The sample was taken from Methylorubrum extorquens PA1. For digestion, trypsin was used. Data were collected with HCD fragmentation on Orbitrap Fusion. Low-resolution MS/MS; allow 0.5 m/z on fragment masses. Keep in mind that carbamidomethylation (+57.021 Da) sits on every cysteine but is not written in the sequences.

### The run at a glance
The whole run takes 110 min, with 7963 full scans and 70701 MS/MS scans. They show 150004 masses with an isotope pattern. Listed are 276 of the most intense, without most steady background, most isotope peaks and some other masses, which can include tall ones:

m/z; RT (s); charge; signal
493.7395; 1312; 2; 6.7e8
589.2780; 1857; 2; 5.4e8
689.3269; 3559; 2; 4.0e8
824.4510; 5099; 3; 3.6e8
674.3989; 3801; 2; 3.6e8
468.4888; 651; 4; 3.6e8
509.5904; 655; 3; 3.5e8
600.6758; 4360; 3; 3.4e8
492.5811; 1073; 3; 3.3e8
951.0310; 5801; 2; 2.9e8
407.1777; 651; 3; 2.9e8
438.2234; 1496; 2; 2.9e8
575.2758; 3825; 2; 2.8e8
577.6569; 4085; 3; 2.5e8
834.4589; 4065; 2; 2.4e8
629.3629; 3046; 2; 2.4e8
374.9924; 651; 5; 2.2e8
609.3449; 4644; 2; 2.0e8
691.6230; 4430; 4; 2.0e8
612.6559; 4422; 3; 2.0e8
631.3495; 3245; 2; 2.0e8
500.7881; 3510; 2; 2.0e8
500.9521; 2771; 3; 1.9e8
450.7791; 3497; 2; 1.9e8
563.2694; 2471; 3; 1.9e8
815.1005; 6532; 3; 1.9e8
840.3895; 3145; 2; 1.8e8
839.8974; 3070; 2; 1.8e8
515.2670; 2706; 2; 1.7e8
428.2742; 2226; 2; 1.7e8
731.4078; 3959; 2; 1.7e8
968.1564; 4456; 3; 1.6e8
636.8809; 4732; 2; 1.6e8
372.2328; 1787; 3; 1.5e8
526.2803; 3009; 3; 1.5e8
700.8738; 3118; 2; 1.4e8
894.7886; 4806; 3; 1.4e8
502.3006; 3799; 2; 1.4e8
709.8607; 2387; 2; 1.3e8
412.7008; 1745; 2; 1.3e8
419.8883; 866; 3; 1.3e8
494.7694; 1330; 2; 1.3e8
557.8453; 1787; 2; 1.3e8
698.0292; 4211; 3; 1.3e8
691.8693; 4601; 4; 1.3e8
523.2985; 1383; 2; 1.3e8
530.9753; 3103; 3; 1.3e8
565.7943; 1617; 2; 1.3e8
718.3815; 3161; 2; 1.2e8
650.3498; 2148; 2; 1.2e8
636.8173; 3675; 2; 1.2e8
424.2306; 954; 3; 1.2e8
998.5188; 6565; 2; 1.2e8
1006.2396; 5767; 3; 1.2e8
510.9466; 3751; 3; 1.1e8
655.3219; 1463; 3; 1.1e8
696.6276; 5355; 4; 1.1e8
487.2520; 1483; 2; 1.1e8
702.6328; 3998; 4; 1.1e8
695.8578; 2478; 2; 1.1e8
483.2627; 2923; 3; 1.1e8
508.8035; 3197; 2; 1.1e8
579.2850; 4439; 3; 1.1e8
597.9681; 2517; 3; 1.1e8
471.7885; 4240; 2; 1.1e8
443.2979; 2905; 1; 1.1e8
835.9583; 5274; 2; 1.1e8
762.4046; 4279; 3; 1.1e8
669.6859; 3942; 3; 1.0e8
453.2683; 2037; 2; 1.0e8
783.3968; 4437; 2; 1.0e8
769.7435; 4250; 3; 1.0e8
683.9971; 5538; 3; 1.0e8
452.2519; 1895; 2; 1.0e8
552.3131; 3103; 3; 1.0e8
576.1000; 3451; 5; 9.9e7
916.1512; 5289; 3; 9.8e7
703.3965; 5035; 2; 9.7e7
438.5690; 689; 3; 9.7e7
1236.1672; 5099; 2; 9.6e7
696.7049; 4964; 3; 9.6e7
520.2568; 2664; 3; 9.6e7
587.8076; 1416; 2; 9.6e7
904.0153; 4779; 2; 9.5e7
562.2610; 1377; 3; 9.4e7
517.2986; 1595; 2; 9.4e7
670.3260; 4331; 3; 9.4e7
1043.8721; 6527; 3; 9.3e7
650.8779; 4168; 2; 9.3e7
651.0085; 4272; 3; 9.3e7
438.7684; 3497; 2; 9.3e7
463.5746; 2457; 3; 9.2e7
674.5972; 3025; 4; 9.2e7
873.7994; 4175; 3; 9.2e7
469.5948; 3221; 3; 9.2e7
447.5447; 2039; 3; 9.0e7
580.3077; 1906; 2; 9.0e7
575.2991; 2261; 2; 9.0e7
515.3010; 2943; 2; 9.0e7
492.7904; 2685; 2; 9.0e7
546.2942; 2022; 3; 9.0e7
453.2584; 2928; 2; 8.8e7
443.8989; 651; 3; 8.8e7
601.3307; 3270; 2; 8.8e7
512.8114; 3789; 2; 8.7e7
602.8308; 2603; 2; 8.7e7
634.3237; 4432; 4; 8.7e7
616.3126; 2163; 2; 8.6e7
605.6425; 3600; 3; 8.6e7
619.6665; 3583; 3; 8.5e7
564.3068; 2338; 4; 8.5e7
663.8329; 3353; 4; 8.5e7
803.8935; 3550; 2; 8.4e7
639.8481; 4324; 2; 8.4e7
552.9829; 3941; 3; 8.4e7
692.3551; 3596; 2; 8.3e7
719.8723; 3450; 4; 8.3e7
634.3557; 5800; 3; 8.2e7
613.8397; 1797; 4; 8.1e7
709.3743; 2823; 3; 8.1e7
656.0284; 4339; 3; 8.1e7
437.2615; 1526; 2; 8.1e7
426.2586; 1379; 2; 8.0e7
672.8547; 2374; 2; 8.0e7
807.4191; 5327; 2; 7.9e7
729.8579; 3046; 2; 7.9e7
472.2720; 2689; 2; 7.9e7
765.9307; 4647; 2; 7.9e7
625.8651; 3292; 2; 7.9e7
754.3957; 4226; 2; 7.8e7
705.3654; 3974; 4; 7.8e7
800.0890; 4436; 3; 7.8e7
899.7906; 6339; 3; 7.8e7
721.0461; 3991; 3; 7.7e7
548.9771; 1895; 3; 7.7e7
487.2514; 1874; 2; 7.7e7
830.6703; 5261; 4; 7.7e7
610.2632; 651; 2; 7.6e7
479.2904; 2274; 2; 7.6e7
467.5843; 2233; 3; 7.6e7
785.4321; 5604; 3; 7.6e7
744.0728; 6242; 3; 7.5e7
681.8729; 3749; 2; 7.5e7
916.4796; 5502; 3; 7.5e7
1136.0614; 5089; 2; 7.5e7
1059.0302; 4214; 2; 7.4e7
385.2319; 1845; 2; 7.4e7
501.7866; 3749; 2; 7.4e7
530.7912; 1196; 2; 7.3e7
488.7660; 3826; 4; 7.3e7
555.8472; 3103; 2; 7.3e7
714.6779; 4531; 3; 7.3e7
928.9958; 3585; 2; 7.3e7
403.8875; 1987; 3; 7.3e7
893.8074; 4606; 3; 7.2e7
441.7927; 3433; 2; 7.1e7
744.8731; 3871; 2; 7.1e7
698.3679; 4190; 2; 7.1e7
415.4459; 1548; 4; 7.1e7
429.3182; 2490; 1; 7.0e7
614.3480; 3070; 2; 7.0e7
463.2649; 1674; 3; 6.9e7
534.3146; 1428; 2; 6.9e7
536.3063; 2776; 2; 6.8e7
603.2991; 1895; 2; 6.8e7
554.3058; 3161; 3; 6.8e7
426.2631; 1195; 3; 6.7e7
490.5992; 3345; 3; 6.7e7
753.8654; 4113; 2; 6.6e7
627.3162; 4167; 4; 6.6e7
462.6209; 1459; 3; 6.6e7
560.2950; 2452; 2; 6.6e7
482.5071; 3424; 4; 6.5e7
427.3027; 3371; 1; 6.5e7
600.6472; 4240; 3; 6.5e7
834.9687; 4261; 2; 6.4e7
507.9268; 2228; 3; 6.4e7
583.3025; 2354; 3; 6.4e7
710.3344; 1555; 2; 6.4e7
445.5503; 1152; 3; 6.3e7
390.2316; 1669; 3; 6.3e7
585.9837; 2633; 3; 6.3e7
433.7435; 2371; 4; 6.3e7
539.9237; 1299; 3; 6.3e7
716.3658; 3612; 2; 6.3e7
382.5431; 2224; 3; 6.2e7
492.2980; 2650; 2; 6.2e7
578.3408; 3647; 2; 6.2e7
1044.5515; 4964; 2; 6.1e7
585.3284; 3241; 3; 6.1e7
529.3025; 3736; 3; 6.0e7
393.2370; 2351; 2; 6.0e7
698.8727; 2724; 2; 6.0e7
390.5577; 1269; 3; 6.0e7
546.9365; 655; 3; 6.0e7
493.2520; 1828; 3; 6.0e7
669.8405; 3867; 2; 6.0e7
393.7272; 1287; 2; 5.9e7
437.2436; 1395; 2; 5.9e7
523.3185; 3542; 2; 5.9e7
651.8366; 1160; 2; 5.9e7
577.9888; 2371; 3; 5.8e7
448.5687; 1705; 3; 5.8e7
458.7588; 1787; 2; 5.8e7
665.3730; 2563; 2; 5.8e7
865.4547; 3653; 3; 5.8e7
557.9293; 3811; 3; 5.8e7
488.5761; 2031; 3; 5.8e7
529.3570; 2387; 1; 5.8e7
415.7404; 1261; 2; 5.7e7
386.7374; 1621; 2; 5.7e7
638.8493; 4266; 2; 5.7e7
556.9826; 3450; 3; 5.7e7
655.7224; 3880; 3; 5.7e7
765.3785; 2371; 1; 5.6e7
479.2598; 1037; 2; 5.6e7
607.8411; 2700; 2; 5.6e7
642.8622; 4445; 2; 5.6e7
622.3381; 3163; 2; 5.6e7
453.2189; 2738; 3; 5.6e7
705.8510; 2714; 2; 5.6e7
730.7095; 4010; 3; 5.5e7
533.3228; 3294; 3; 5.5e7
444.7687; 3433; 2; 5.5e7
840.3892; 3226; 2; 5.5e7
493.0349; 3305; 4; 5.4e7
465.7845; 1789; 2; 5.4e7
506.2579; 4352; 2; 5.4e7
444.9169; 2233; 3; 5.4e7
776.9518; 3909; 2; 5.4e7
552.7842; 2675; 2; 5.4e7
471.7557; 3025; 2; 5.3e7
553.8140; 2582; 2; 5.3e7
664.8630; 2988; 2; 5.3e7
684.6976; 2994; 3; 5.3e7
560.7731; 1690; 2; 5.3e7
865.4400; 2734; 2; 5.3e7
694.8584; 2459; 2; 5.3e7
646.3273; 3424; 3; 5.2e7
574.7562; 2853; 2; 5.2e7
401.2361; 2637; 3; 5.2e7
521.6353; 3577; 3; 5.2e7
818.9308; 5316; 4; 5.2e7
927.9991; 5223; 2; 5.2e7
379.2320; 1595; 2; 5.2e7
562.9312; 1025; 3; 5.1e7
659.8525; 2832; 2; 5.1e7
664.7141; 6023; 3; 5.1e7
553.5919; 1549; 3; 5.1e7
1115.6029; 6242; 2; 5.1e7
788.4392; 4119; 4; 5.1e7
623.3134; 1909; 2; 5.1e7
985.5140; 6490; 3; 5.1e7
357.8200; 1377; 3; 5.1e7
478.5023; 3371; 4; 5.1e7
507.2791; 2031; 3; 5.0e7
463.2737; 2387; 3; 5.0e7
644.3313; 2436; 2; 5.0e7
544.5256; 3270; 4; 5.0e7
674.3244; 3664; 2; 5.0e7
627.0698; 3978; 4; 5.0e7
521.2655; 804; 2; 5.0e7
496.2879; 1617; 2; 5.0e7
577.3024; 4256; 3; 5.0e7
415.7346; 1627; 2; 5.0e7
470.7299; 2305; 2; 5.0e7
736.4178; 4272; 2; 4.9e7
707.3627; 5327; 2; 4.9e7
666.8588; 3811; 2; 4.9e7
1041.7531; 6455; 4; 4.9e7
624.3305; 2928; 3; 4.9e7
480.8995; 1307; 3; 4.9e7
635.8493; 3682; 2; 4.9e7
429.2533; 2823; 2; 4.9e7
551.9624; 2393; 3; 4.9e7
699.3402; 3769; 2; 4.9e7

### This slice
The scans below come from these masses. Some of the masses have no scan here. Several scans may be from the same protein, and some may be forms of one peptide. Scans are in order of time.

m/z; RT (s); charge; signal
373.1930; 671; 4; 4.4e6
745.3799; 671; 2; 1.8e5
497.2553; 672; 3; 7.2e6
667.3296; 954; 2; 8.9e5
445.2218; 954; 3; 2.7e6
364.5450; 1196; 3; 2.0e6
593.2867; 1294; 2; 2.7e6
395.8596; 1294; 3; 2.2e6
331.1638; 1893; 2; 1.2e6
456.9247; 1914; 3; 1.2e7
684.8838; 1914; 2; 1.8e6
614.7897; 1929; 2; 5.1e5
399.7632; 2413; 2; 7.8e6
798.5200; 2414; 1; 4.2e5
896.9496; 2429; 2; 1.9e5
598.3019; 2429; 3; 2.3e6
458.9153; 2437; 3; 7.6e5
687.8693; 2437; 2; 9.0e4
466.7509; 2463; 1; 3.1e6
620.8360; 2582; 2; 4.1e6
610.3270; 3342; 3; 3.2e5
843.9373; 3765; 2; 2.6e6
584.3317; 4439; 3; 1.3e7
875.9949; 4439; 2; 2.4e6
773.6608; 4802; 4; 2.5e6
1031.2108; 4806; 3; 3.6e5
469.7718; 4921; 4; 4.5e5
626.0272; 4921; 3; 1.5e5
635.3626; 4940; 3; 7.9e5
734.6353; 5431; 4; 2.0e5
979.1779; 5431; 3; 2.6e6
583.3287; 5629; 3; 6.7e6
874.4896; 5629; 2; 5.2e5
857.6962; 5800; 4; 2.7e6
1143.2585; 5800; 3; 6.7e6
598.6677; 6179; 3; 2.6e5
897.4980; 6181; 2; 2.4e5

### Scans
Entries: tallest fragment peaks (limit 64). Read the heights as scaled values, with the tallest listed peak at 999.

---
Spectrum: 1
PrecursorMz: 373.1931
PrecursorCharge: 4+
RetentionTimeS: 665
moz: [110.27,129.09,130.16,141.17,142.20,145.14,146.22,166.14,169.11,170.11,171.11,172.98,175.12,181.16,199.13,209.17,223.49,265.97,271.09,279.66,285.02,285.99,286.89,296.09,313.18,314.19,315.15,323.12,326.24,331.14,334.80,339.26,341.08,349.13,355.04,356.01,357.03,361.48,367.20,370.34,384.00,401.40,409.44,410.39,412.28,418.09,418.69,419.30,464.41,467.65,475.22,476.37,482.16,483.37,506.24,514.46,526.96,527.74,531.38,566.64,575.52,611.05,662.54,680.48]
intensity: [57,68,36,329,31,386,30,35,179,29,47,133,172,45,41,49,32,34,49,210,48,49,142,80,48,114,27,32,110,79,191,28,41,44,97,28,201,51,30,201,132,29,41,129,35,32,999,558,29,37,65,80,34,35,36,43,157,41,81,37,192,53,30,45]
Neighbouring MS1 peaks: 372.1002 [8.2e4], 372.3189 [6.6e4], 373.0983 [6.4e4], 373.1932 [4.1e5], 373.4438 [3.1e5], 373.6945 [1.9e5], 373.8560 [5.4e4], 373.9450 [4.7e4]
Ion assignments:
- y1 +R, 175.12
- y2 +R, 331.14
- y4 +AE, 531.38
- y5²⁺ +H, 334.80
- y6²⁺ +A, 370.34
- y7²⁺ +P, 418.69
- y7³⁺, 279.66
- y9²⁺ +TD, 526.96
- y10²⁺ +P, 575.52
- y10³⁺, 384.00
- b2 +TA, 172.98
- b4 +PA, 341.08
- y2-NH3, 314.19
- a2, 145.14
Best candidate: TAPAPTDPAHAERR
Certainty: 99%
Protein: Glycerate kinase (KEC54_15440, A0AAX3WA75, Methylorubrum extorquens)

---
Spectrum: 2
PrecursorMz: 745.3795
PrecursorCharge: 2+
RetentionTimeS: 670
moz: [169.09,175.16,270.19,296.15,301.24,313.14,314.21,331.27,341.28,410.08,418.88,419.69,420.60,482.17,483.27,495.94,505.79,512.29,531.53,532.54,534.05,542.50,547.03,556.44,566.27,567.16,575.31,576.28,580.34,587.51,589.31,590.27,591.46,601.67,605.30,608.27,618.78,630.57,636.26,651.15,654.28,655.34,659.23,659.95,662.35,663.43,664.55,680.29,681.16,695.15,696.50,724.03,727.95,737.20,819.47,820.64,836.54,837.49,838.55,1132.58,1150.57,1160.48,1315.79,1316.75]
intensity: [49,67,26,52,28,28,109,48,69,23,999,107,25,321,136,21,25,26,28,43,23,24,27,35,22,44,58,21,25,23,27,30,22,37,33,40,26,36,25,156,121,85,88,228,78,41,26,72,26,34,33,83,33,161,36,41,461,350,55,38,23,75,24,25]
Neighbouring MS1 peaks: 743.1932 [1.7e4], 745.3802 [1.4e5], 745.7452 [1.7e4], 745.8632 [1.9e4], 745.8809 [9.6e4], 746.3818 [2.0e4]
Same neutral mass as scan 1, in a different charge state and at about the same time. Shared peaks include that scan's b4, y1, y2, y7²⁺ and y10²⁺.
Ion assignments:
- y1 +R, 175.16
- y2 +R, 331.27
- y7, 836.54
- y7²⁺, 418.88
- y10²⁺ +PTD, 575.31
- y12²⁺ +PA, 659.23
- b3 +TAP, 270.19
- b4 +A, 341.28
- b7 +PTD, 654.28
- b13, 1315.79
- y2-NH3, 314.21
- y7-NH3, 819.47
- y10-NH3, 1132.58
- b7-H2O, 636.26
- parent-NH3²⁺, 737.20
Best candidate: TAPAPTDPAHAERR
Certainty: 99%
Protein: Glycerate kinase (KEC54_15440, A0AAX3WA75, Methylorubrum extorquens)

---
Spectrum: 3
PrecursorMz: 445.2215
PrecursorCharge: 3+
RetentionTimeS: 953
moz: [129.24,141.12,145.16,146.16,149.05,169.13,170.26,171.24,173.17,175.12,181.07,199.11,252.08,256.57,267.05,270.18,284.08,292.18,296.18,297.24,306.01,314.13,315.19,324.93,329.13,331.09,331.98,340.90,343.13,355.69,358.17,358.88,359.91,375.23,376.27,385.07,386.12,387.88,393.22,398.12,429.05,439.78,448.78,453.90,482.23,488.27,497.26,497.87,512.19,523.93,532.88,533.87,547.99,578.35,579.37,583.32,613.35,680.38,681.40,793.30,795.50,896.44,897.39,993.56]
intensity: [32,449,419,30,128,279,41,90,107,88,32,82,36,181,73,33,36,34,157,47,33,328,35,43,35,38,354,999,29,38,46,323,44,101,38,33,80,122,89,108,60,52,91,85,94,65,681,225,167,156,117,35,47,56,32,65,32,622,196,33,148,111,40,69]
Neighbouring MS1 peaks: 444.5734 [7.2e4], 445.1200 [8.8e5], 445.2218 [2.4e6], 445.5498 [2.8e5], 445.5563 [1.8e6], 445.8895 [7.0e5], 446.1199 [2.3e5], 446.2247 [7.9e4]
Compared with scan 1, the neutral mass is about 156.10 Da lighter. The peaks in common include that scan's b2 and y1. Moved by the same mass, divided by the ion's charge: that scan's y4 to 375.23 (y3 here), y5²⁺ to 256.57 (y4²⁺ here), y6²⁺ to 292.18 (y5²⁺ here), y7²⁺ to 340.90 (y6²⁺ here), y9²⁺ to 448.78 (y8²⁺ here).
Ion assignments:
- y1 +R, 175.12
- y3 +AE, 375.23
- y4 +H, 512.19
- y4²⁺, 256.57
- y5 +A, 583.32
- y5²⁺, 292.18
- y6 +P, 680.38
- y6²⁺, 340.90
- y7 +D, 795.50
- y7²⁺, 398.12
- y8 +T, 896.44
- y8²⁺, 448.78
- y9 +P, 993.56
- y9²⁺, 497.26
- y10²⁺ +A, 532.88
- b2 +TA, 173.17
- b4²⁺ +PA, 171.24
- y3-NH3, 358.17
- y10-H2O²⁺, 523.93
- b3-H2O, 252.08
- a2, 145.16
- y9³⁺ or y6-H2O²⁺, 331.98
- y6 M+1, 681.40
- y8 M+1, 897.39
Best candidate: TAPAPTDPAHAER
Certainty: 99%
Protein: Glycerate kinase (KEC54_15440, A0AAX3WA75, Methylorubrum extorquens)

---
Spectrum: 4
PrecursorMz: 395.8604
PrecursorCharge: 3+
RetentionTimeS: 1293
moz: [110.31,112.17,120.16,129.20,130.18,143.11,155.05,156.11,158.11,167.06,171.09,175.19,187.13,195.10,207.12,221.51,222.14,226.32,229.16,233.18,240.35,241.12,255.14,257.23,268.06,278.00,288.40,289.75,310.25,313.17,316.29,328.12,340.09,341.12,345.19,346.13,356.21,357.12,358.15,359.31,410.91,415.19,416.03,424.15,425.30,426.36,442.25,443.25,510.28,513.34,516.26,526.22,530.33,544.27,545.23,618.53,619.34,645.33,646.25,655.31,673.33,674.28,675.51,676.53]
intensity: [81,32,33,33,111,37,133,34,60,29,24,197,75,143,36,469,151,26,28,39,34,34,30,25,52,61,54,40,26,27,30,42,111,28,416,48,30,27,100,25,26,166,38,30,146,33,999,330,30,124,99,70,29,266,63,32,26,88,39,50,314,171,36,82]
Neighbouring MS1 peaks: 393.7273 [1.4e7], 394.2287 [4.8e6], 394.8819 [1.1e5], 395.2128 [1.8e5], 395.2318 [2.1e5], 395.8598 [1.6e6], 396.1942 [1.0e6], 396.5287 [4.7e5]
Ion assignments:
- y1 +R, 175.19
- y3 +GI, 345.19
- y4 +P, 442.25
- y4²⁺, 221.51
- y5 +A, 513.34
- y5²⁺, 257.23
- b2 +HG, 195.10
- b3 +Y, 358.15
- b4 +G, 415.19
- b5 +E, 544.27
- b6 +E, 673.33
- y1-NH3, 158.11
- y4-NH3, 425.30
- b3-H2O, 340.09
- b5-H2O, 526.22
- b6-H2O, 655.31
- b3 M+1, 359.31
- b4 M+1, 416.03
- y4-NH3 M+1, 426.36
- y4 M+1, 443.25
- b5 M+1, 545.23
- b6 M+1, 674.28
Best candidate: HGYGEEAPGIR
Certainty: 99%
Protein: Glycerate kinase (KEC54_15440, A0AAX3WA75, Methylorubrum extorquens)

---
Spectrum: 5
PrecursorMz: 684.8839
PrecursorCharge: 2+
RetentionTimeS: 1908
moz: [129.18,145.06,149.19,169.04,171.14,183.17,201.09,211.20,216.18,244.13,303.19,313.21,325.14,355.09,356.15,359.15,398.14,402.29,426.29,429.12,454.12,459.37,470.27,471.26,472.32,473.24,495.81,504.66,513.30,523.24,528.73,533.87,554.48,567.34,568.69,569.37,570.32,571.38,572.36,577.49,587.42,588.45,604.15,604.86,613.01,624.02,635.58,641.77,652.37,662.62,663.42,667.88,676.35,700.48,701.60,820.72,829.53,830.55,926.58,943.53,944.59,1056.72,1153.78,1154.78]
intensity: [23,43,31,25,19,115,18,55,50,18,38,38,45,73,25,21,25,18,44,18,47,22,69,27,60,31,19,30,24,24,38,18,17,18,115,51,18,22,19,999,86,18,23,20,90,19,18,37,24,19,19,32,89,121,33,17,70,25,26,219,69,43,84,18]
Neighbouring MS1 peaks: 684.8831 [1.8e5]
Ion assignments:
- y2 +RK, 303.19
- y3 +V, 402.29
- y5 +NA, 587.42
- y6 +I, 700.48
- y7 +E, 829.53
- y8 +N, 943.53
- y8²⁺, 472.32
- y9 +I, 1056.72
- y10 +P, 1153.78
- y10²⁺, 577.49
- y11²⁺ +A, 613.01
- b2 +SG, 145.06
- b3 +A, 216.18
- b4 +P, 313.21
- b5 +I, 426.29
- y1-H2O, 129.18
- y5-H2O, 569.37
- y8-NH3, 926.58
- b6-NH3, 523.24
- b7-NH3, 652.37
- y5 M+1, 588.45
- y6 M+1, 701.60
- y7 M+1, 830.55
- y8 M+1, 944.59
- y10 M+1, 1154.78
Best candidate: SGAPINEINAVRK
Certainty: 99%
Protein: Glycerate kinase (KEC54_15440, A0AAX3WA75, Methylorubrum extorquens)

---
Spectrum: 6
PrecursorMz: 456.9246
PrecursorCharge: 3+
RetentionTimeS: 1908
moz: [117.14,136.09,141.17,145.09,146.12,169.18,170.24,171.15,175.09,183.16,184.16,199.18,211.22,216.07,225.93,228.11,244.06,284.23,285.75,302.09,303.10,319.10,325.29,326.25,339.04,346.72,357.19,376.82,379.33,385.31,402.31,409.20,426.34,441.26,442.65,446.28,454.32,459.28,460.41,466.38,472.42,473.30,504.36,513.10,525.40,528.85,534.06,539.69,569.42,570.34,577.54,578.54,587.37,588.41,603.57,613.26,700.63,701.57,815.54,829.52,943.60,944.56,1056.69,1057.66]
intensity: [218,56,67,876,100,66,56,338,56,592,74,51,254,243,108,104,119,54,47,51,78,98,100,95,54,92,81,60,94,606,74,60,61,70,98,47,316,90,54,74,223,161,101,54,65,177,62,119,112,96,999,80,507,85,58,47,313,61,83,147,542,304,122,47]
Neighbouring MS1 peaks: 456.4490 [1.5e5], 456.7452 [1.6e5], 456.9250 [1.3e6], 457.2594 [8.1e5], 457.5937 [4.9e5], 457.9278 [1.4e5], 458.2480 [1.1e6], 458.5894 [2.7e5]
Same neutral mass as scan 5, in a different charge state and at about the same time. Shared peaks include scan 5's y3, y5, y6, y7, y8, y8²⁺, y9 and y10²⁺.
Ion assignments:
- y2 +RK, 303.10
- y3 +V, 402.31
- y5 +NA, 587.37
- y6 +I, 700.63
- y7 +E, 829.52
- y8 +N, 943.60
- y8²⁺, 472.42
- y9 +I, 1056.69
- y9²⁺, 528.85
- y10²⁺ +P, 577.54
- b2 +SG, 145.09
- b3 +A, 216.07
- b5 +PI, 426.34
- b11²⁺, 534.06
- y5-H2O, 569.42
- a2, 117.14
- y10³⁺ or y3-NH3, 385.31
- y5 M+1, 588.41
- y6 M+1, 701.57
- y8 M+1, 944.56
- y9 M+1, 1057.66
Best candidate: SGAPINEINAVRK
Certainty: 99%
Protein: Glycerate kinase (KEC54_15440, A0AAX3WA75, Methylorubrum extorquens)

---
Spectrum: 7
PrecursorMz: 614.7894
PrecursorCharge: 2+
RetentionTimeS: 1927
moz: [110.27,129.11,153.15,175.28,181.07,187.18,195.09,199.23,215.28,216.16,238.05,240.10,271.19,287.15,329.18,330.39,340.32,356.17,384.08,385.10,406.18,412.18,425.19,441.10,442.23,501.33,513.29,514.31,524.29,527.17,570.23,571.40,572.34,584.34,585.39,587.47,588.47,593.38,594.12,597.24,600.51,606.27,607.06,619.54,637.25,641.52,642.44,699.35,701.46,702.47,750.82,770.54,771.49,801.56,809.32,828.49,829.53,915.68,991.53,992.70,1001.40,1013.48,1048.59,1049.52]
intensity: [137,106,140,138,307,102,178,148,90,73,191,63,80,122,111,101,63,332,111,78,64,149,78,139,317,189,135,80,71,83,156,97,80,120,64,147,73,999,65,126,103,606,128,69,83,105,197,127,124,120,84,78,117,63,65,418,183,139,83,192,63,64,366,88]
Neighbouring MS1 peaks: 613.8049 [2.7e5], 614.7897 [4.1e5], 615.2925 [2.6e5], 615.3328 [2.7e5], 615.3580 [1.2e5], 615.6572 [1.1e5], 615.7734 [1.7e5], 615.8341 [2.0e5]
Compared with scan 4, this peptide measures about 43.00 Da heavier. Recurring here: scan 4's y1, y4 and y5. Moved by the same mass: scan 4's b2 to 238.05, b5 to 587.47.
Ion assignments:
- y1 +R, 175.28
- y4 +PGI, 442.23
- y5 +A, 513.29
- y6 +E, 642.44
- y7 +E, 771.49
- y8 +G, 828.49
- y9 +Y, 991.53
- y10 +G, 1048.59
- b1 +(+43.01)-H, 181.07
- b2 +G, 238.05
- b5 +YGE, 587.47
- y2-NH3, 271.19
- y4-NH3, 425.19
- a1, 153.15
- parent-H2O²⁺, 606.27
- imm H, 110.27
- b5 M+1, 588.47
- y8 M+1, 829.53
- y10 M+1, 1049.52
Best candidate: (+43.01)-HGYGEEAPGIR
Certainty: 90%
Protein: Glycerate kinase (KEC54_15440, A0AAX3WA75, Methylorubrum extorquens)

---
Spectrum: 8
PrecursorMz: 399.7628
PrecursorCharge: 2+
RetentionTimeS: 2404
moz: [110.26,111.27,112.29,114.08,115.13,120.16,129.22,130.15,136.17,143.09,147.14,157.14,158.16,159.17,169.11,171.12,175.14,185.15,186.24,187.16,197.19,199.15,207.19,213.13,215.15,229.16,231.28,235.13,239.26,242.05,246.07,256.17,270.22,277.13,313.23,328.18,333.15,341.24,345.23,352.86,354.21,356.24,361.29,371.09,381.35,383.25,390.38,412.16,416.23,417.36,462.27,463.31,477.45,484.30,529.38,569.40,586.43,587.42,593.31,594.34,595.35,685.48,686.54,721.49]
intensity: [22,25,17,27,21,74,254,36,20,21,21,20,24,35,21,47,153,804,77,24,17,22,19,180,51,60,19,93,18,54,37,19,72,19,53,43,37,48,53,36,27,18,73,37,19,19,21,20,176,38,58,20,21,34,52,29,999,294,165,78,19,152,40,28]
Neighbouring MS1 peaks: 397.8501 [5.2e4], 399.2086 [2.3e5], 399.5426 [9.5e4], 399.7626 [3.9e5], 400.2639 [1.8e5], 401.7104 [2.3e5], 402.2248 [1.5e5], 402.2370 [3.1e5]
Ion assignments:
- y1 +R, 175.14
- y3 +VA, 345.23
- y4 +A, 416.23
- y5 +L, 529.38
- y6 +G, 586.43
- y7 +V, 685.48
- b2 +IV, 213.13
- b3 +G, 270.22
- b4 +L, 383.25
- y1-H2O, 157.14
- y1-NH3, 158.16
- y2-NH3, 229.16
- y3-NH3, 328.18
- y6-NH3, 569.40
- a2, 185.15
- y4 M+1, 417.36
- y6 M+1, 587.42
- y7 M+1, 686.54
Best candidate: IVGLAVAR
Certainty: 99%
Protein: Glycerate kinase (KEC54_15440, A0AAX3WA75, Methylorubrum extorquens)

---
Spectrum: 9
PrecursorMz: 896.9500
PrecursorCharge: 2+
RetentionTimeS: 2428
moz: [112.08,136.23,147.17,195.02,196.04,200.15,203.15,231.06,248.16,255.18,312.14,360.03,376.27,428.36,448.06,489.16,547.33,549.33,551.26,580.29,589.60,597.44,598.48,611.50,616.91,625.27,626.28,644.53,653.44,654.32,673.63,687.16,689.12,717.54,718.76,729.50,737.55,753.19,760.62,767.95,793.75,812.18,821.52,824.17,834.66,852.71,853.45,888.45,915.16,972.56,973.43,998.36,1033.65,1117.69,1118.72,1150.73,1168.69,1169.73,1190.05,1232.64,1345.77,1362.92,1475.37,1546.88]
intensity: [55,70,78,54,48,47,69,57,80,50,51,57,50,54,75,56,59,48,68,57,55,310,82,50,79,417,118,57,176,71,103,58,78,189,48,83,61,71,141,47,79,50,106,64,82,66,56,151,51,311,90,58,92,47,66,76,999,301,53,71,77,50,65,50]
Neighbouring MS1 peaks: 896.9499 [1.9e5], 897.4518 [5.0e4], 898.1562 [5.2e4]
Ion assignments:
- y1 +K, 147.17
- y2 +T, 248.16
- y8, 760.62
- y10 +PD, 972.56
- y12 +PV, 1168.69
- y13²⁺ +H, 653.44
- y14 +G, 1362.92
- y15²⁺ +A, 717.54
- b3 +MVE, 360.03
- b6 +AGH, 625.27
- b8 +PV, 821.52
- b10 +PD, 1033.65
- b13 +AAG, 1232.64
- y12-H2O, 1150.73
- a2, 203.15
- a6, 597.44
- b6 M+1, 626.28
- y10 M+1, 973.43
- y12 M+1, 1169.73
Best candidate: MVEAGHPVPDAAGIEATK
Certainty: 99%
Protein: Glycerate kinase (KEC54_15440, A0AAX3WA75, Methylorubrum extorquens)

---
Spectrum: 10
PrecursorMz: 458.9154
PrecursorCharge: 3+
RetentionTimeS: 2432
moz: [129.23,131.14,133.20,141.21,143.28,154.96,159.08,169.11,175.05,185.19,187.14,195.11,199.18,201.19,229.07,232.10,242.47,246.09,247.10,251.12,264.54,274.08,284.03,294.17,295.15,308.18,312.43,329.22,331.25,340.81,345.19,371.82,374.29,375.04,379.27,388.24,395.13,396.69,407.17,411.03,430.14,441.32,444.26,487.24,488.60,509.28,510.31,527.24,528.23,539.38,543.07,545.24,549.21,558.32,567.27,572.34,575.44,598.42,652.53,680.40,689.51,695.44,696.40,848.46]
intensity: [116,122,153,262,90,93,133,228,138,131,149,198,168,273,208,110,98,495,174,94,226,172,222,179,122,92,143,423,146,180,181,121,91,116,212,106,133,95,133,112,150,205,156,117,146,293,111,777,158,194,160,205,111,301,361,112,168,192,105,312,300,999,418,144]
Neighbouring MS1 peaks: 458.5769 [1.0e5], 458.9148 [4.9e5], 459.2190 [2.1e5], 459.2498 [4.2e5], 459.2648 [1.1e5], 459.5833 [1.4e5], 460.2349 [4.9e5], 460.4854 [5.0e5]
Ion assignments:
- y1 +R, 175.05
- y2 +G, 232.10
- y3 +P, 329.22
- y5 +PT, 527.24
- y6 +A, 598.42
- y7 +P, 695.44
- b2 +CL, 274.08
- b5 +VGH, 567.27
- b6 +L, 680.40
- b6²⁺, 340.81
- b8 +PA, 848.46
- b11²⁺ +PTP, 572.34
- y5-H2O, 509.28
- a2, 246.09
- a3, 345.19
- y4 or b4, 430.14
- y5 M+1, 528.23
- y7 M+1, 696.40
Best candidate: CLVGHLPAPTPGR
Certainty: 99%
Protein: Glycerate kinase (KEC54_15440, A0AAX3WA75, Methylorubrum extorquens)

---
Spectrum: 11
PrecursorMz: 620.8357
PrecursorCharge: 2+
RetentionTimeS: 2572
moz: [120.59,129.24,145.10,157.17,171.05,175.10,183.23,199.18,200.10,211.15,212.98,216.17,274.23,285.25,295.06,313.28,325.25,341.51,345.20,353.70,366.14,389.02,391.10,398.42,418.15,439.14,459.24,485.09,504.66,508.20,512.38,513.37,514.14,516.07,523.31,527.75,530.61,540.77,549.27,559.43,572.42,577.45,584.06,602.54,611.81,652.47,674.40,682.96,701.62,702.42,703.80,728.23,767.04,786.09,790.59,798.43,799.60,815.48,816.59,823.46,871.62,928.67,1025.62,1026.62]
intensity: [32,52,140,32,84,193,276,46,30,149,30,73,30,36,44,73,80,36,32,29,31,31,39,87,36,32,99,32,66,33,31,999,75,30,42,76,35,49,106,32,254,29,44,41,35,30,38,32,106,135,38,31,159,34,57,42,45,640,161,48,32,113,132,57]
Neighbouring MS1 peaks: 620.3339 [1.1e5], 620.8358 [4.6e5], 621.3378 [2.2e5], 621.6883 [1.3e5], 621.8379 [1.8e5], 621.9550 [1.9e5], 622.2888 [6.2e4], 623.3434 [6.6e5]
Compared with scan 6, the neutral mass is about 128.10 Da lighter. The peaks in common include scan 6's b2 and b3. Shifted by that mass: that scan's y2 to 175.10 (y1 here), y3 to 274.23 (y2 here), y5 to 459.24 (y4 here), y6 to 572.42 (y5 here), y7 to 701.62 (y6 here).
Ion assignments:
- y1 +R, 175.10
- y2 +V, 274.23
- y3 +A, 345.20
- y4 +N, 459.24
- y5 +I, 572.42
- y6 +E, 701.62
- y7 +N, 815.48
- y8 +I, 928.67
- y9 +P, 1025.62
- y9²⁺, 513.37
- y10²⁺ +A, 549.27
- y11²⁺ +G, 577.45
- b2 +SG, 145.10
- b3 +A, 216.17
- b4 +P, 313.28
- y1-H2O, 157.17
- y7-NH3, 798.43
- b6-NH3, 523.31
- a4, 285.25
- a5, 398.42
- a6, 512.38
- y7 M+1, 816.59
- y9 M+1, 1026.62
Best candidate: SGAPINEINAVR
Certainty: 99%
Protein: Glycerate kinase (KEC54_15440, A0AAX3WA75, Methylorubrum extorquens)

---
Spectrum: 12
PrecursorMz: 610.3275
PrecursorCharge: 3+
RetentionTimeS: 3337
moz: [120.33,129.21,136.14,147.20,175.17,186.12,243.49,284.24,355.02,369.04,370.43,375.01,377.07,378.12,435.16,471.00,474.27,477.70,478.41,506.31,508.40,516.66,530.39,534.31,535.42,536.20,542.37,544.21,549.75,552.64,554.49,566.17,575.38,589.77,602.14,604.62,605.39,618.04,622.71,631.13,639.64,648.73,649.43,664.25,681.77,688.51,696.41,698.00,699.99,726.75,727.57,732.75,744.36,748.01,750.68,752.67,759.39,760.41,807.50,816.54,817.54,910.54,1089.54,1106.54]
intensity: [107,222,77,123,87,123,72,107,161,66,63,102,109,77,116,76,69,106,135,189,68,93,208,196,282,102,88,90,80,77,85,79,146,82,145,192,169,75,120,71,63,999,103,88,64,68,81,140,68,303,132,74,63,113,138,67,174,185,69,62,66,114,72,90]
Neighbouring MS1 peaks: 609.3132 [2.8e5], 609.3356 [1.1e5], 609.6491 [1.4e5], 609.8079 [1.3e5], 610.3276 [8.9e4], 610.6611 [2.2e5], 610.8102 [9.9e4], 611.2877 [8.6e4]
Ion assignments:
- y1 +R, 175.17
- y9²⁺, 477.70
- y10²⁺ +D, 535.42
- y12²⁺ +PE, 648.73
- y13²⁺ +V, 698.00
- y14²⁺ +G, 726.75
- b4, 435.16
- b5 +V, 534.31
- b7 +PE, 760.41
- b9²⁺ +DR, 516.66
- b11²⁺ +IV, 622.71
- y12-H2O²⁺, 639.64
- a5, 506.31
- parent-H2O³⁺, 604.62
Best candidate: (-17.03)-QEHGVPEDRIVGLAVAR
Certainty: 99%
Protein: Glycerate kinase (KEC54_15440, A0AAX3WA75, Methylorubrum extorquens)

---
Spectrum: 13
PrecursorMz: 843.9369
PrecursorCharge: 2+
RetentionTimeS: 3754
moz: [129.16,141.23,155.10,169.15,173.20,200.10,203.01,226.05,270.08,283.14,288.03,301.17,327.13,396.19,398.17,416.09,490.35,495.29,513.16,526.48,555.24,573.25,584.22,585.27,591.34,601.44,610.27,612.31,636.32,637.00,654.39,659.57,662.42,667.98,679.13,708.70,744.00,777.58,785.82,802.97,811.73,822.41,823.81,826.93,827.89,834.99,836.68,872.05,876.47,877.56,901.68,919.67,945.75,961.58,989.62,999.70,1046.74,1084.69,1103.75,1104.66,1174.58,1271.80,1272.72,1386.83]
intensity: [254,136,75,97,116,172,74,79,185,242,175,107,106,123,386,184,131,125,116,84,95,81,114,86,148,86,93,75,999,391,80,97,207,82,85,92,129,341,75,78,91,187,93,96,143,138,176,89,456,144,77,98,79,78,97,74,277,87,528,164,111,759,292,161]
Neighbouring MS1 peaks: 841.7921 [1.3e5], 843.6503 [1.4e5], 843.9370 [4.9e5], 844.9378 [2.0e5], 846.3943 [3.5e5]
Ion assignments:
- y4, 490.35
- y5 +T, 591.34
- y6 +A, 662.42
- y7 +D, 777.58
- y8 +V, 876.47
- y9 +L, 989.62
- y10 +G, 1046.74
- y11 +G, 1103.75
- y12 +A, 1174.58
- y13 +P, 1271.80
- y13²⁺, 636.32
- y14 +D, 1386.83
- b2 +GA, 129.16
- b3 +A, 200.10
- b4 +T, 301.17
- b5 +D, 416.09
- b6 +P, 513.16
- b7 +A, 584.22
- b4-H2O, 283.14
- b5-H2O, 398.17
- b6-H2O, 495.29
- parent-H2O²⁺, 834.99
- y8 M+1, 877.56
- y11 M+1, 1104.66
- y13 M+1, 1272.72
Best candidate: GAATDPAGGLVDATTLTR
Certainty: 99%
Protein: a variant or close relative of Glycerate kinase (KEC54_15440, A0AAX3WA75, Methylorubrum extorquens)

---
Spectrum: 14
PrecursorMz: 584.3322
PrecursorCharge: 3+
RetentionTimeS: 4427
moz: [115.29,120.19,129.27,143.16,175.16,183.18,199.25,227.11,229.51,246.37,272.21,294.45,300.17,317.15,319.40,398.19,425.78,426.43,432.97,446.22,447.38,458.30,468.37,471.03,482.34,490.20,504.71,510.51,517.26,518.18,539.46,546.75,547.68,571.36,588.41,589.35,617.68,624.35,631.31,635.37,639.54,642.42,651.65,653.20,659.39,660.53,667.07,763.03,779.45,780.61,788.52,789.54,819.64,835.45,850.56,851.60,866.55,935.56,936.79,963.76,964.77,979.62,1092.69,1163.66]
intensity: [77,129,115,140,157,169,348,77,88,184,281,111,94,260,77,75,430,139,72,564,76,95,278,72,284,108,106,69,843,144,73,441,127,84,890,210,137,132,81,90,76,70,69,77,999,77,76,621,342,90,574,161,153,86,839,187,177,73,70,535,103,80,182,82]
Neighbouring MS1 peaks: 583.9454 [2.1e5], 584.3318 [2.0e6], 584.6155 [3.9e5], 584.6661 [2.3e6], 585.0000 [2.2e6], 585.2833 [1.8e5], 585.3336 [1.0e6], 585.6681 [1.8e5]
Ion assignments:
- y1 +R, 175.16
- y2 +A, 246.37
- y3 +A, 317.15
- y4 +E, 446.22
- y5 +A, 517.26
- y6 +A, 588.41
- y7 +A, 659.39
- y8 +E, 788.52
- y15²⁺, 763.03
- y16²⁺ +I, 819.64
- b2 +II, 227.11
- b7, 779.45
- b8 +A, 850.56
- b8²⁺, 425.78
- b9 +L, 963.76
- b9²⁺, 482.34
- b10 +E, 1092.69
- b11 +A, 1163.66
- y3-NH3, 300.17
- y6-NH3, 571.36
- y7-NH3, 642.42
- a2, 199.25
- b10²⁺ or y16³⁺, 546.75
- y4 M+1, 447.38
- y5 M+1, 518.18
- y6 M+1, 589.35
- y7 M+1, 660.53
- b7 M+1, 780.61
- y8 M+1, 789.54
- b8 M+1, 851.60
- b9 M+1, 964.77
Best candidate: IIARPIDALEAAAEAAR
Certainty: 99%
Protein: Glycerate kinase (KEC54_15440, A0AAX3WA75, Methylorubrum extorquens)

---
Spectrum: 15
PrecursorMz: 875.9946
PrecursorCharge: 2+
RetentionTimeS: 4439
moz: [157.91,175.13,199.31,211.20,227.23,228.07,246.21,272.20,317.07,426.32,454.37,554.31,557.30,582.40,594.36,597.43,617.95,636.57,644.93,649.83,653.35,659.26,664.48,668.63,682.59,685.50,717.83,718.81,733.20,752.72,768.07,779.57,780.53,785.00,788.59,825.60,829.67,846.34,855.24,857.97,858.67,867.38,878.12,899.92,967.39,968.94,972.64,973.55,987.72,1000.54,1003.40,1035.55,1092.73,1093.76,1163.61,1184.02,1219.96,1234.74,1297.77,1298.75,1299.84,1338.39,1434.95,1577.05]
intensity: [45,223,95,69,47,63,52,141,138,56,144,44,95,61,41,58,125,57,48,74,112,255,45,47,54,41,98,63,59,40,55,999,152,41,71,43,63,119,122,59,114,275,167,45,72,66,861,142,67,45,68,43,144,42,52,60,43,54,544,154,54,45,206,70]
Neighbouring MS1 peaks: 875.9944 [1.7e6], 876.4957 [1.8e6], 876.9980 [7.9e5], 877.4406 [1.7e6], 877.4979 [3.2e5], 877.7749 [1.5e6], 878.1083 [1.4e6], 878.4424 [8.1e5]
The same neutral mass as scan 14, in a different charge state and at about the same time. Recurring here: scan 14's b7, b10, b11, y1, y2, y3, y7 and y8.
Ion assignments:
- y1 +R, 175.13
- y2 +A, 246.21
- y3 +A, 317.07
- y7, 659.26
- y8 +E, 788.59
- y10 +AL, 972.64
- y13 +PID, 1297.77
- b2 +II, 227.23
- b4 +AR, 454.37
- b6 +PI, 664.48
- b7 +D, 779.57
- b10 +ALE, 1092.73
- b11 +A, 1163.61
- b12 +A, 1234.74
- b12²⁺, 617.95
- b13²⁺ +A, 653.35
- b14 +E, 1434.95
- b16 +AA, 1577.05
- y2-H2O, 228.07
- a2, 199.31
- a4, 426.32
- a6, 636.57
- parent-H2O²⁺, 867.38
- b7 M+1, 780.53
- y10 M+1, 973.55
- b10 M+1, 1093.76
- y13 M+1, 1298.75
Best candidate: IIARPIDALEAAAEAAR
Certainty: 99%
Protein: Glycerate kinase (KEC54_15440, A0AAX3WA75, Methylorubrum extorquens)

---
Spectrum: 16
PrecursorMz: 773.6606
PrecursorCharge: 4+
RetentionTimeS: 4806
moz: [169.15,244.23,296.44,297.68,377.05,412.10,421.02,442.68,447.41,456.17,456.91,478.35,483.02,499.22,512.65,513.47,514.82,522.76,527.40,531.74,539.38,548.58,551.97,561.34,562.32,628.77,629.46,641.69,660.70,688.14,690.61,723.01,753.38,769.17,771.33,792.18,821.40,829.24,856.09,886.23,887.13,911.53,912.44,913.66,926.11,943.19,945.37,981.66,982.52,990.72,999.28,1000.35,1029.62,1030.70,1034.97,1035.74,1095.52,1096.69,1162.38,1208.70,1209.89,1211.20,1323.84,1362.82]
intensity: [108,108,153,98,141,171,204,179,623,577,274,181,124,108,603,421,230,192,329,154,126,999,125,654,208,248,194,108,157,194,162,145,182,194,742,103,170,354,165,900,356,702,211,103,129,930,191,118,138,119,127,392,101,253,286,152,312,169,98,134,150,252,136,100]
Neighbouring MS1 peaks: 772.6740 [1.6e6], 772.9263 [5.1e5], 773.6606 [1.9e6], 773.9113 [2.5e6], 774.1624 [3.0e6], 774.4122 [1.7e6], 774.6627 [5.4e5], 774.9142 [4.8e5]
Ion assignments:
- y5, 561.34
- y10, 1029.62
- y14²⁺, 723.01
- y15²⁺ +P, 771.33
- y15³⁺, 514.82
- y16²⁺ +D, 829.24
- y17²⁺ +N, 886.23
- y19²⁺ +LL, 999.28
- y20²⁺ +A, 1034.97
- y25³⁺, 856.09
- b5, 527.40
- b7 +PE, 753.38
- b8²⁺ +S, 421.02
- b9 +A, 911.53
- b9²⁺, 456.17
- b10²⁺ +L, 512.65
- b11 +A, 1095.52
- b11²⁺, 548.58
- b19²⁺, 981.66
- b12 or b24²⁺, 1208.70
- y5 M+1, 562.32
- b9 M+1, 912.44
- b11 M+1, 1096.69
Best candidate: RGISLPESALALLNDPANETPKAGDPAFAR
Certainty: 90%
Protein: Glycerate kinase (KEC54_15440, A0AAX3WA75, Methylorubrum extorquens)

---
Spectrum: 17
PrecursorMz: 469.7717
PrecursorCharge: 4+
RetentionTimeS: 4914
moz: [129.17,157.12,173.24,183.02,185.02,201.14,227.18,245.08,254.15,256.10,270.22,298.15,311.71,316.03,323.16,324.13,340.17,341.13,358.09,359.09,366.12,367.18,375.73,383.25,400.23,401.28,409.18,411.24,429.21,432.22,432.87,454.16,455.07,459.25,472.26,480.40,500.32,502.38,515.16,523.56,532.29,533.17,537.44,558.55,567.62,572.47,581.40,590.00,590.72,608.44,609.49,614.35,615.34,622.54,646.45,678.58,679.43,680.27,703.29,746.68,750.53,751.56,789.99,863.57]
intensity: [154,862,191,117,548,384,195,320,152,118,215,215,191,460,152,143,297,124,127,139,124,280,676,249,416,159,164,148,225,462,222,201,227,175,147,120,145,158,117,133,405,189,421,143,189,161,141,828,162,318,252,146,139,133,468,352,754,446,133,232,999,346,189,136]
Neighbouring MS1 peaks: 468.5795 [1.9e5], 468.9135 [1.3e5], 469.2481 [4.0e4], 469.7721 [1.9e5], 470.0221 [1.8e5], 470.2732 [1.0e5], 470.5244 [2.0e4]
Ion assignments:
- y3 +PRK, 400.23
- y4 +H, 537.44
- y5 +A, 608.44
- y6 +A, 679.43
- y7 +A, 750.53
- y7²⁺, 375.73
- y8 +I, 863.57
- y10²⁺ +EA, 532.29
- y11²⁺ +D, 590.00
- y12²⁺ +L, 646.45
- y13²⁺ +I, 703.29
- y14²⁺ +S, 746.68
- y15²⁺ +S, 789.99
- b2 +AL, 185.02
- b3 +L, 298.15
- b5 +SS, 472.26
- y1-H2O, 129.17
- y3-NH3, 383.25
- a2, 157.12
- a3, 270.22
- y3 M+1, 401.28
- y7 M+1, 751.56
Best candidate: ALLSSILDEAIAAAHPRK
Certainty: 99%
Protein: Glycerate kinase (KEC54_15440, A0AAX3WA75, Methylorubrum extorquens)

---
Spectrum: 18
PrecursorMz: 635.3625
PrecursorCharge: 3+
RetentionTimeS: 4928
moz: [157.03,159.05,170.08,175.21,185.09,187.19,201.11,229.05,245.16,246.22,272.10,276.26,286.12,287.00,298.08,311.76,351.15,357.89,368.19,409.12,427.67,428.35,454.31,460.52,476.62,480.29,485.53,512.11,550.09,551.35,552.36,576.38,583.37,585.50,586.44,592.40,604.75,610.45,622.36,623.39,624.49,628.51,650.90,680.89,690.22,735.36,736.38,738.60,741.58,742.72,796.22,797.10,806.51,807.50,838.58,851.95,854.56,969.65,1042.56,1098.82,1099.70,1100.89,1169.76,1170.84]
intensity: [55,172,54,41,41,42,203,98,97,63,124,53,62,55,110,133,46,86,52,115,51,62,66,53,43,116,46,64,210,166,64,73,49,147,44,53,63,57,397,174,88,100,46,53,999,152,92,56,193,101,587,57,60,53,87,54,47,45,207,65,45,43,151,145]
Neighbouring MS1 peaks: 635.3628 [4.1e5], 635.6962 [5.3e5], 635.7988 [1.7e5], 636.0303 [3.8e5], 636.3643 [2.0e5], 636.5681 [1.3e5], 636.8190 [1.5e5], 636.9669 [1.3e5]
Ion assignments:
- y1 +R, 175.21
- y2 +P, 272.10
- y3 +H, 409.12
- y4 +A, 480.29
- y5 +A, 551.35
- y5²⁺, 276.26
- y6 +A, 622.36
- y6²⁺, 311.76
- y7 +I, 735.36
- y7²⁺, 368.19
- y8 +A, 806.51
- b4, 454.31
- b6 +SS, 628.51
- b7 +I, 741.58
- b8 +L, 854.56
- b9 +D, 969.65
- b9²⁺, 485.53
- b10 +E, 1098.82
- b10²⁺, 550.09
- b11 +A, 1169.76
- b11²⁺, 585.50
- y1-H2O, 157.03
- b6-H2O, 610.45
- y5 M+1, 552.36
- y6 M+1, 623.39
- y7 M+1, 736.38
- b7 M+1, 742.72
- b10 M+1, 1099.70
Best candidate: RALLSSILDEAIAAAHPR
Certainty: 99%
Protein: Glycerate kinase (KEC54_15440, A0AAX3WA75, Methylorubrum extorquens)

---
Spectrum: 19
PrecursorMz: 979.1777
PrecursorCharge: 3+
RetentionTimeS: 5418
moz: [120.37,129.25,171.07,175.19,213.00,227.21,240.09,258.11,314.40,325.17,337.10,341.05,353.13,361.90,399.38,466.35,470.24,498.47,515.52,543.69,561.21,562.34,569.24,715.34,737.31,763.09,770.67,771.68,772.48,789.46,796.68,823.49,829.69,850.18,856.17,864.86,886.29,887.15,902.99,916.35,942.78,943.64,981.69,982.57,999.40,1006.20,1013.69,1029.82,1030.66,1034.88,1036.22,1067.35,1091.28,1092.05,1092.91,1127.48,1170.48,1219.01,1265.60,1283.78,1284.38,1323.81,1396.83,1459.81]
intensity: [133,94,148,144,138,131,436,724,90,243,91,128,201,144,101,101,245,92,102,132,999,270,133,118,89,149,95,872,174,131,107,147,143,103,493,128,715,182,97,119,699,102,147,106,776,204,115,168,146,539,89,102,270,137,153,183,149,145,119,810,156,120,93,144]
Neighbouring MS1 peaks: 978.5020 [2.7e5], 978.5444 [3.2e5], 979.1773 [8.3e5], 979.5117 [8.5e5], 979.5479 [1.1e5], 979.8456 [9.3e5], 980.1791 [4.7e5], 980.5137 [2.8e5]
Relative to scan 16, this peptide measures about 156.10 Da lighter. The peaks in common include that scan's y5, y15²⁺, y17²⁺, y19²⁺, y20²⁺ and y25³⁺.
Ion assignments:
- y1 +R, 175.19
- y5, 561.21
- y10²⁺, 515.52
- y15²⁺, 771.68
- y17²⁺ +ND, 886.29
- y18²⁺ +L, 942.78
- y19²⁺ +L, 999.40
- y20²⁺ +A, 1034.88
- y21²⁺ +L, 1091.28
- y23²⁺ +SA, 1170.48
- y24³⁺ +E, 823.49
- y25³⁺ +P, 856.17
- b2 +GI, 171.07
- b3 +S, 258.11
- y7-H2O, 715.34
- b3-H2O, 240.09
- b4-H2O, 353.13
- b8-H2O or b15-H2O²⁺, 737.31
- y5 M+1, 562.34
Best candidate: GISLPESALALLNDPANETPKAGDPAFAR
Certainty: 90%
Protein: Glycerate kinase (KEC54_15440, A0AAX3WA75, Methylorubrum extorquens)

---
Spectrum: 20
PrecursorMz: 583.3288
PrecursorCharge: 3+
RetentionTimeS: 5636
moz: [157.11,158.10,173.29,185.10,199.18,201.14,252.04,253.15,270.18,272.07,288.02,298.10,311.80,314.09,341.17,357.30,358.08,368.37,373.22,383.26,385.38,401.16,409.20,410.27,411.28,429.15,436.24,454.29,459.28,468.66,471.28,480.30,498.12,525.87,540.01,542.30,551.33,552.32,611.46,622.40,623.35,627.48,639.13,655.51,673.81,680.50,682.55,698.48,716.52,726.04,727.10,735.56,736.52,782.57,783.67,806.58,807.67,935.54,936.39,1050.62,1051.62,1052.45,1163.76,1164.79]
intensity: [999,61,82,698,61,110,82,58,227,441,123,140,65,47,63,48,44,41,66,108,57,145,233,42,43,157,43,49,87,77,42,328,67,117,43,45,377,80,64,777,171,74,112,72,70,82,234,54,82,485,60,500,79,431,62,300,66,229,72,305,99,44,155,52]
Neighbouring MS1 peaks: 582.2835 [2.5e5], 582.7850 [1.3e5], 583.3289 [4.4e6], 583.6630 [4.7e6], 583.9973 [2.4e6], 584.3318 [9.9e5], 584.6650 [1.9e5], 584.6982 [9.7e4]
Against scan 17, the neutral mass is about 128.09 Da lighter. The peaks in common include that scan's b2 and b3. Moved by the same mass: scan 17's y3 to 272.07 (y2 here), y4 to 409.20 (y3 here), y5 to 480.30 (y4 here), y6 to 551.33 (y5 here), y7 to 622.40 (y6 here).
Ion assignments:
- y2 +PR, 272.07
- y3 +H, 409.20
- y4 +A, 480.30
- y5 +A, 551.33
- y6 +A, 622.40
- y6²⁺, 311.80
- y7 +I, 735.56
- y8 +A, 806.58
- y9 +E, 935.54
- y10 +D, 1050.62
- y10²⁺, 525.87
- y11 +L, 1163.76
- y12²⁺ +I, 639.13
- y13²⁺ +S, 682.55
- y14²⁺ +S, 726.04
- y15²⁺ +L, 782.57
- b2 +AL, 185.10
- b3 +L, 298.10
- b4 +S, 385.38
- b7 +SIL, 698.48
- y9-H2O²⁺, 459.28
- b5-H2O, 454.29
- b7-H2O, 680.50
- a3, 270.18
- a4, 357.30
- a2 or y1-H2O, 157.11
- y3 M+1, 410.27
- y5 M+1, 552.32
- y6 M+1, 623.35
- y7 M+1, 736.52
- y8 M+1, 807.67
- y9 M+1, 936.39
- y10 M+1, 1051.62
- y11 M+1, 1164.79
Best candidate: ALLSSILDEAIAAAHPR
Certainty: 99%
Protein: Glycerate kinase (KEC54_15440, A0AAX3WA75, Methylorubrum extorquens)

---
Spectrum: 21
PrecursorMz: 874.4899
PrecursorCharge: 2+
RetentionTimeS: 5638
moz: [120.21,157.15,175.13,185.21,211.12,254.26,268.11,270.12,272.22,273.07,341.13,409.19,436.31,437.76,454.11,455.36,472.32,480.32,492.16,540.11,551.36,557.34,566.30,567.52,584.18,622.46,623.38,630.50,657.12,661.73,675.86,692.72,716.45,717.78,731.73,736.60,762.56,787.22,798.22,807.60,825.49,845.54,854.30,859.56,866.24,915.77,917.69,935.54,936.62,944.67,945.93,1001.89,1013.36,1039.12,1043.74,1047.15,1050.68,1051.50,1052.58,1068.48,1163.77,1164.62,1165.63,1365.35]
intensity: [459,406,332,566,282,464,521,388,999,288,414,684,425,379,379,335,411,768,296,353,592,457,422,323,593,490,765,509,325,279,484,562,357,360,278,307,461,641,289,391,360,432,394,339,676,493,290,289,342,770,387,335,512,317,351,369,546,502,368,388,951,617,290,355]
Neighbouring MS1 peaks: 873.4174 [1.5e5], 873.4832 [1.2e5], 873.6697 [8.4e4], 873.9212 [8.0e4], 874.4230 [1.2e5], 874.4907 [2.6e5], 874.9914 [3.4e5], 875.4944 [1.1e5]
Same neutral mass as scan 20, at another charge and at about the same time. Recurring here: scan 20's y2, y3, y4, y5, y6, y9, y10 and y11.
Ion assignments:
- y1 +R, 175.13
- y2 +P, 272.22
- y3 +H, 409.19
- y4 +A, 480.32
- y5 +A, 551.36
- y6 +A, 622.46
- y9 +EAI, 935.54
- y10 +D, 1050.68
- y11 +L, 1163.77
- b2 +AL, 185.21
- b5 +LSS, 472.32
- y2-H2O, 254.26
- y9-H2O, 917.69
- a3, 270.12
- a2 or y1-H2O, 157.15
- y11 M+1, 1164.62
Best candidate: ALLSSILDEAIAAAHPR
Certainty: 99%
Protein: Glycerate kinase (KEC54_15440, A0AAX3WA75, Methylorubrum extorquens)

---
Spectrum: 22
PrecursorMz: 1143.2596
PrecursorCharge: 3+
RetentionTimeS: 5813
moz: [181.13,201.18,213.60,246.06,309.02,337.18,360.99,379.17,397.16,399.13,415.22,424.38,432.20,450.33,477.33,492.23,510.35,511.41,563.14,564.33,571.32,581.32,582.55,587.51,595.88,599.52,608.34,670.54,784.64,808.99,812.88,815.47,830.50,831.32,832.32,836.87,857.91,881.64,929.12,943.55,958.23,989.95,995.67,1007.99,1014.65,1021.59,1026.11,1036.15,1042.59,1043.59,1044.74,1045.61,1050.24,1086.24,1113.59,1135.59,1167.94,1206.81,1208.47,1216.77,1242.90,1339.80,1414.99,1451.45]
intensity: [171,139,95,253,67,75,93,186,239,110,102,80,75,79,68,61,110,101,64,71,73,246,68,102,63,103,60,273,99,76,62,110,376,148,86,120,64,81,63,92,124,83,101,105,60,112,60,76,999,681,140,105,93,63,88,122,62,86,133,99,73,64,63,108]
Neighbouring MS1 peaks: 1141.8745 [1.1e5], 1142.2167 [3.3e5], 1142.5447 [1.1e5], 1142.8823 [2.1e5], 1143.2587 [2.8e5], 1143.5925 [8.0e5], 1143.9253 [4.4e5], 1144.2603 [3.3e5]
Ion assignments:
- y2 +AR, 246.06
- y3 +D, 360.99
- y3²⁺, 181.13
- y4 +A, 432.20
- y8, 830.50
- y10 +PD, 1042.59
- y13 +PTV, 1339.80
- y13²⁺, 670.54
- y24²⁺, 1208.47
- b2 +SI, 201.18
- b6, 599.52
- b4-H2O, 397.16
- b5-H2O, 510.35
- b6-H2O, 581.32
- b10-H2O, 995.67
- b21-H2O²⁺, 1036.15
- b4 or y4-NH3, 415.22
- y8 M+1, 831.32
- y10 M+1, 1043.59
Best candidate: SILTLAISDVPHDDPSVIASGPTVPDPSTLADAR
Certainty: 90%
Protein: a variant or close relative of Glycerate kinase (KEC54_15440, A0AAX3WA75, Methylorubrum extorquens)

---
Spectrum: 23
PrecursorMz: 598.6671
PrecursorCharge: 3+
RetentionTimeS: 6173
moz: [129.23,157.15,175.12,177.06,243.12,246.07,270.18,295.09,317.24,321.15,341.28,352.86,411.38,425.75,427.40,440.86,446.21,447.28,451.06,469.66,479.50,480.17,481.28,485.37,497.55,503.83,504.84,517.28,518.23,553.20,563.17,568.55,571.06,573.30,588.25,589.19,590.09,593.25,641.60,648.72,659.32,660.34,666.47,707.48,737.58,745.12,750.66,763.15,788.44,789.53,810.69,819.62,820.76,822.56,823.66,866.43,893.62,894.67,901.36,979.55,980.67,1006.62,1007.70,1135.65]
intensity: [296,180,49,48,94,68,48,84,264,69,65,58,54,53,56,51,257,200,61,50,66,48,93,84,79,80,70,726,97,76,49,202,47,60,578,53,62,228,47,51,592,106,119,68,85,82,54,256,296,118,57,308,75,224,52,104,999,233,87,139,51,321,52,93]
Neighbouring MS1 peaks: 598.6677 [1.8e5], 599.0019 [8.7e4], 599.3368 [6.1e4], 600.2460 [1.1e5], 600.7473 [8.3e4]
Compared with scan 14, this peptide measures about 43.00 Da heavier. Recurring here: that scan's y3, y4, y5, y6, y7, y8, y15²⁺ and y16²⁺. Moved by the same mass, divided by the ion's charge: scan 14's b2 to 270.18, b7 to 822.56, b8 to 893.62, b9 to 1006.62, b9²⁺ to 503.83.
Ion assignments:
- y1 +R, 175.12
- y2 +A, 246.07
- y3 +A, 317.24
- y4 +E, 446.21
- y5 +A, 517.28
- y6 +A, 588.25
- y7 +A, 659.32
- y8 +E, 788.44
- y9 +L, 901.36
- y14³⁺, 485.37
- y15²⁺ +A, 763.15
- y16²⁺ +I, 819.62
- b1 +(+43.01)-I, 157.15
- b2 +I, 270.18
- b3 +A, 341.28
- b6 +RPI, 707.48
- b7 +D, 822.56
- b8 +A, 893.62
- b9 +L, 1006.62
- b9²⁺, 503.83
- b10 +E, 1135.65
- b10²⁺, 568.55
- a1, 129.23
- y5 M+1, 518.23
- y6 M+1, 589.19
- y7 M+1, 660.34
- y8 M+1, 789.53
- b7 M+1, 823.66
- b8 M+1, 894.67
- b9 M+1, 1007.70
Best candidate: (+43.01)-IIARPIDALEAAAEAAR
Certainty: 85%
Protein: Glycerate kinase (KEC54_15440, A0AAX3WA75, Methylorubrum extorquens)

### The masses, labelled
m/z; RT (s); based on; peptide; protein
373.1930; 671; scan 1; TAPAPTDPAHAERR; Glycerate kinase (A0AAX3WA75)
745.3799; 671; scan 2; TAPAPTDPAHAERR; Glycerate kinase (A0AAX3WA75)
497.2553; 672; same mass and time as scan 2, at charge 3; TAPAPTDPAHAERR; Glycerate kinase (A0AAX3WA75)
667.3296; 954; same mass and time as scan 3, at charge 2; TAPAPTDPAHAER; Glycerate kinase (A0AAX3WA75)
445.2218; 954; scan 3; TAPAPTDPAHAER; Glycerate kinase (A0AAX3WA75)
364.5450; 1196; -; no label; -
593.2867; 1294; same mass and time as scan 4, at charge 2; HGYGEEAPGIR; Glycerate kinase (A0AAX3WA75)
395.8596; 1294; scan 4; HGYGEEAPGIR; Glycerate kinase (A0AAX3WA75)
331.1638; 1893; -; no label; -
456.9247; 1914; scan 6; SGAPINEINAVRK; Glycerate kinase (A0AAX3WA75)
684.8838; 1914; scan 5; SGAPINEINAVRK; Glycerate kinase (A0AAX3WA75)
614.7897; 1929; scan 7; (+43.01)-HGYGEEAPGIR; Glycerate kinase (A0AAX3WA75)
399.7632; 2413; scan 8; IVGLAVAR; Glycerate kinase (A0AAX3WA75)
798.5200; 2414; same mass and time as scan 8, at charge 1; IVGLAVAR; Glycerate kinase (A0AAX3WA75)
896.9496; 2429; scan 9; MVEAGHPVPDAAGIEATK; Glycerate kinase (A0AAX3WA75)
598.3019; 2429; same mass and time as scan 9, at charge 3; MVEAGHPVPDAAGIEATK; Glycerate kinase (A0AAX3WA75)
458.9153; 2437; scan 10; CLVGHLPAPTPGR; Glycerate kinase (A0AAX3WA75)
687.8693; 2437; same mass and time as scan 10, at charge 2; CLVGHLPAPTPGR; Glycerate kinase (A0AAX3WA75)
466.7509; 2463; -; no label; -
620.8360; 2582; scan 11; SGAPINEINAVR; Glycerate kinase (A0AAX3WA75)
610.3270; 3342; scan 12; (-17.03)-QEHGVPEDRIVGLAVAR; Glycerate kinase (A0AAX3WA75)
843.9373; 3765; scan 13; GAATDPAGGLVDATTLTR; a variant or close relative of Glycerate kinase (A0AAX3WA75)
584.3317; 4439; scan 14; IIARPIDALEAAAEAAR; Glycerate kinase (A0AAX3WA75)
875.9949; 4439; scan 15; IIARPIDALEAAAEAAR; Glycerate kinase (A0AAX3WA75)
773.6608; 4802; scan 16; RGISLPESALALLNDPANETPKAGDPAFAR; Glycerate kinase (A0AAX3WA75)
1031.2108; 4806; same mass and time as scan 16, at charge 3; RGISLPESALALLNDPANETPKAGDPAFAR; Glycerate kinase (A0AAX3WA75)
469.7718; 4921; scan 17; ALLSSILDEAIAAAHPRK; Glycerate kinase (A0AAX3WA75)
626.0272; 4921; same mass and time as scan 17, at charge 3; ALLSSILDEAIAAAHPRK; Glycerate kinase (A0AAX3WA75)
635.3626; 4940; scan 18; RALLSSILDEAIAAAHPR; Glycerate kinase (A0AAX3WA75)
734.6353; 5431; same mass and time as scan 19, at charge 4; GISLPESALALLNDPANETPKAGDPAFAR; Glycerate kinase (A0AAX3WA75)
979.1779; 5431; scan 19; GISLPESALALLNDPANETPKAGDPAFAR; Glycerate kinase (A0AAX3WA75)
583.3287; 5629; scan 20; ALLSSILDEAIAAAHPR; Glycerate kinase (A0AAX3WA75)
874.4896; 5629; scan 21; ALLSSILDEAIAAAHPR; Glycerate kinase (A0AAX3WA75)
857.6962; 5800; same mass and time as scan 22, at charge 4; SILTLAISDVPHDDPSVIASGPTVPDPSTLADAR; a variant or close relative of Glycerate kinase (A0AAX3WA75)
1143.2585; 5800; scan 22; SILTLAISDVPHDDPSVIASGPTVPDPSTLADAR; a variant or close relative of Glycerate kinase (A0AAX3WA75)
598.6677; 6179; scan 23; (+43.01)-IIARPIDALEAAAEAAR; Glycerate kinase (A0AAX3WA75)
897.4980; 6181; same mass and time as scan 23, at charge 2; (+43.01)-IIARPIDALEAAAEAAR; Glycerate kinase (A0AAX3WA75)

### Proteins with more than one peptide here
- Scans 1, 2, 3, 4, 5, 6, 7, 8, 9, 10, 11, 12, 13, 14, 15, 16, 17, 18, 19, 20, 21, 22 and 23: 17 peptides of Glycerate kinase (KEC54_15440, A0AAX3WA75, Methylorubrum extorquens) or of its close relatives.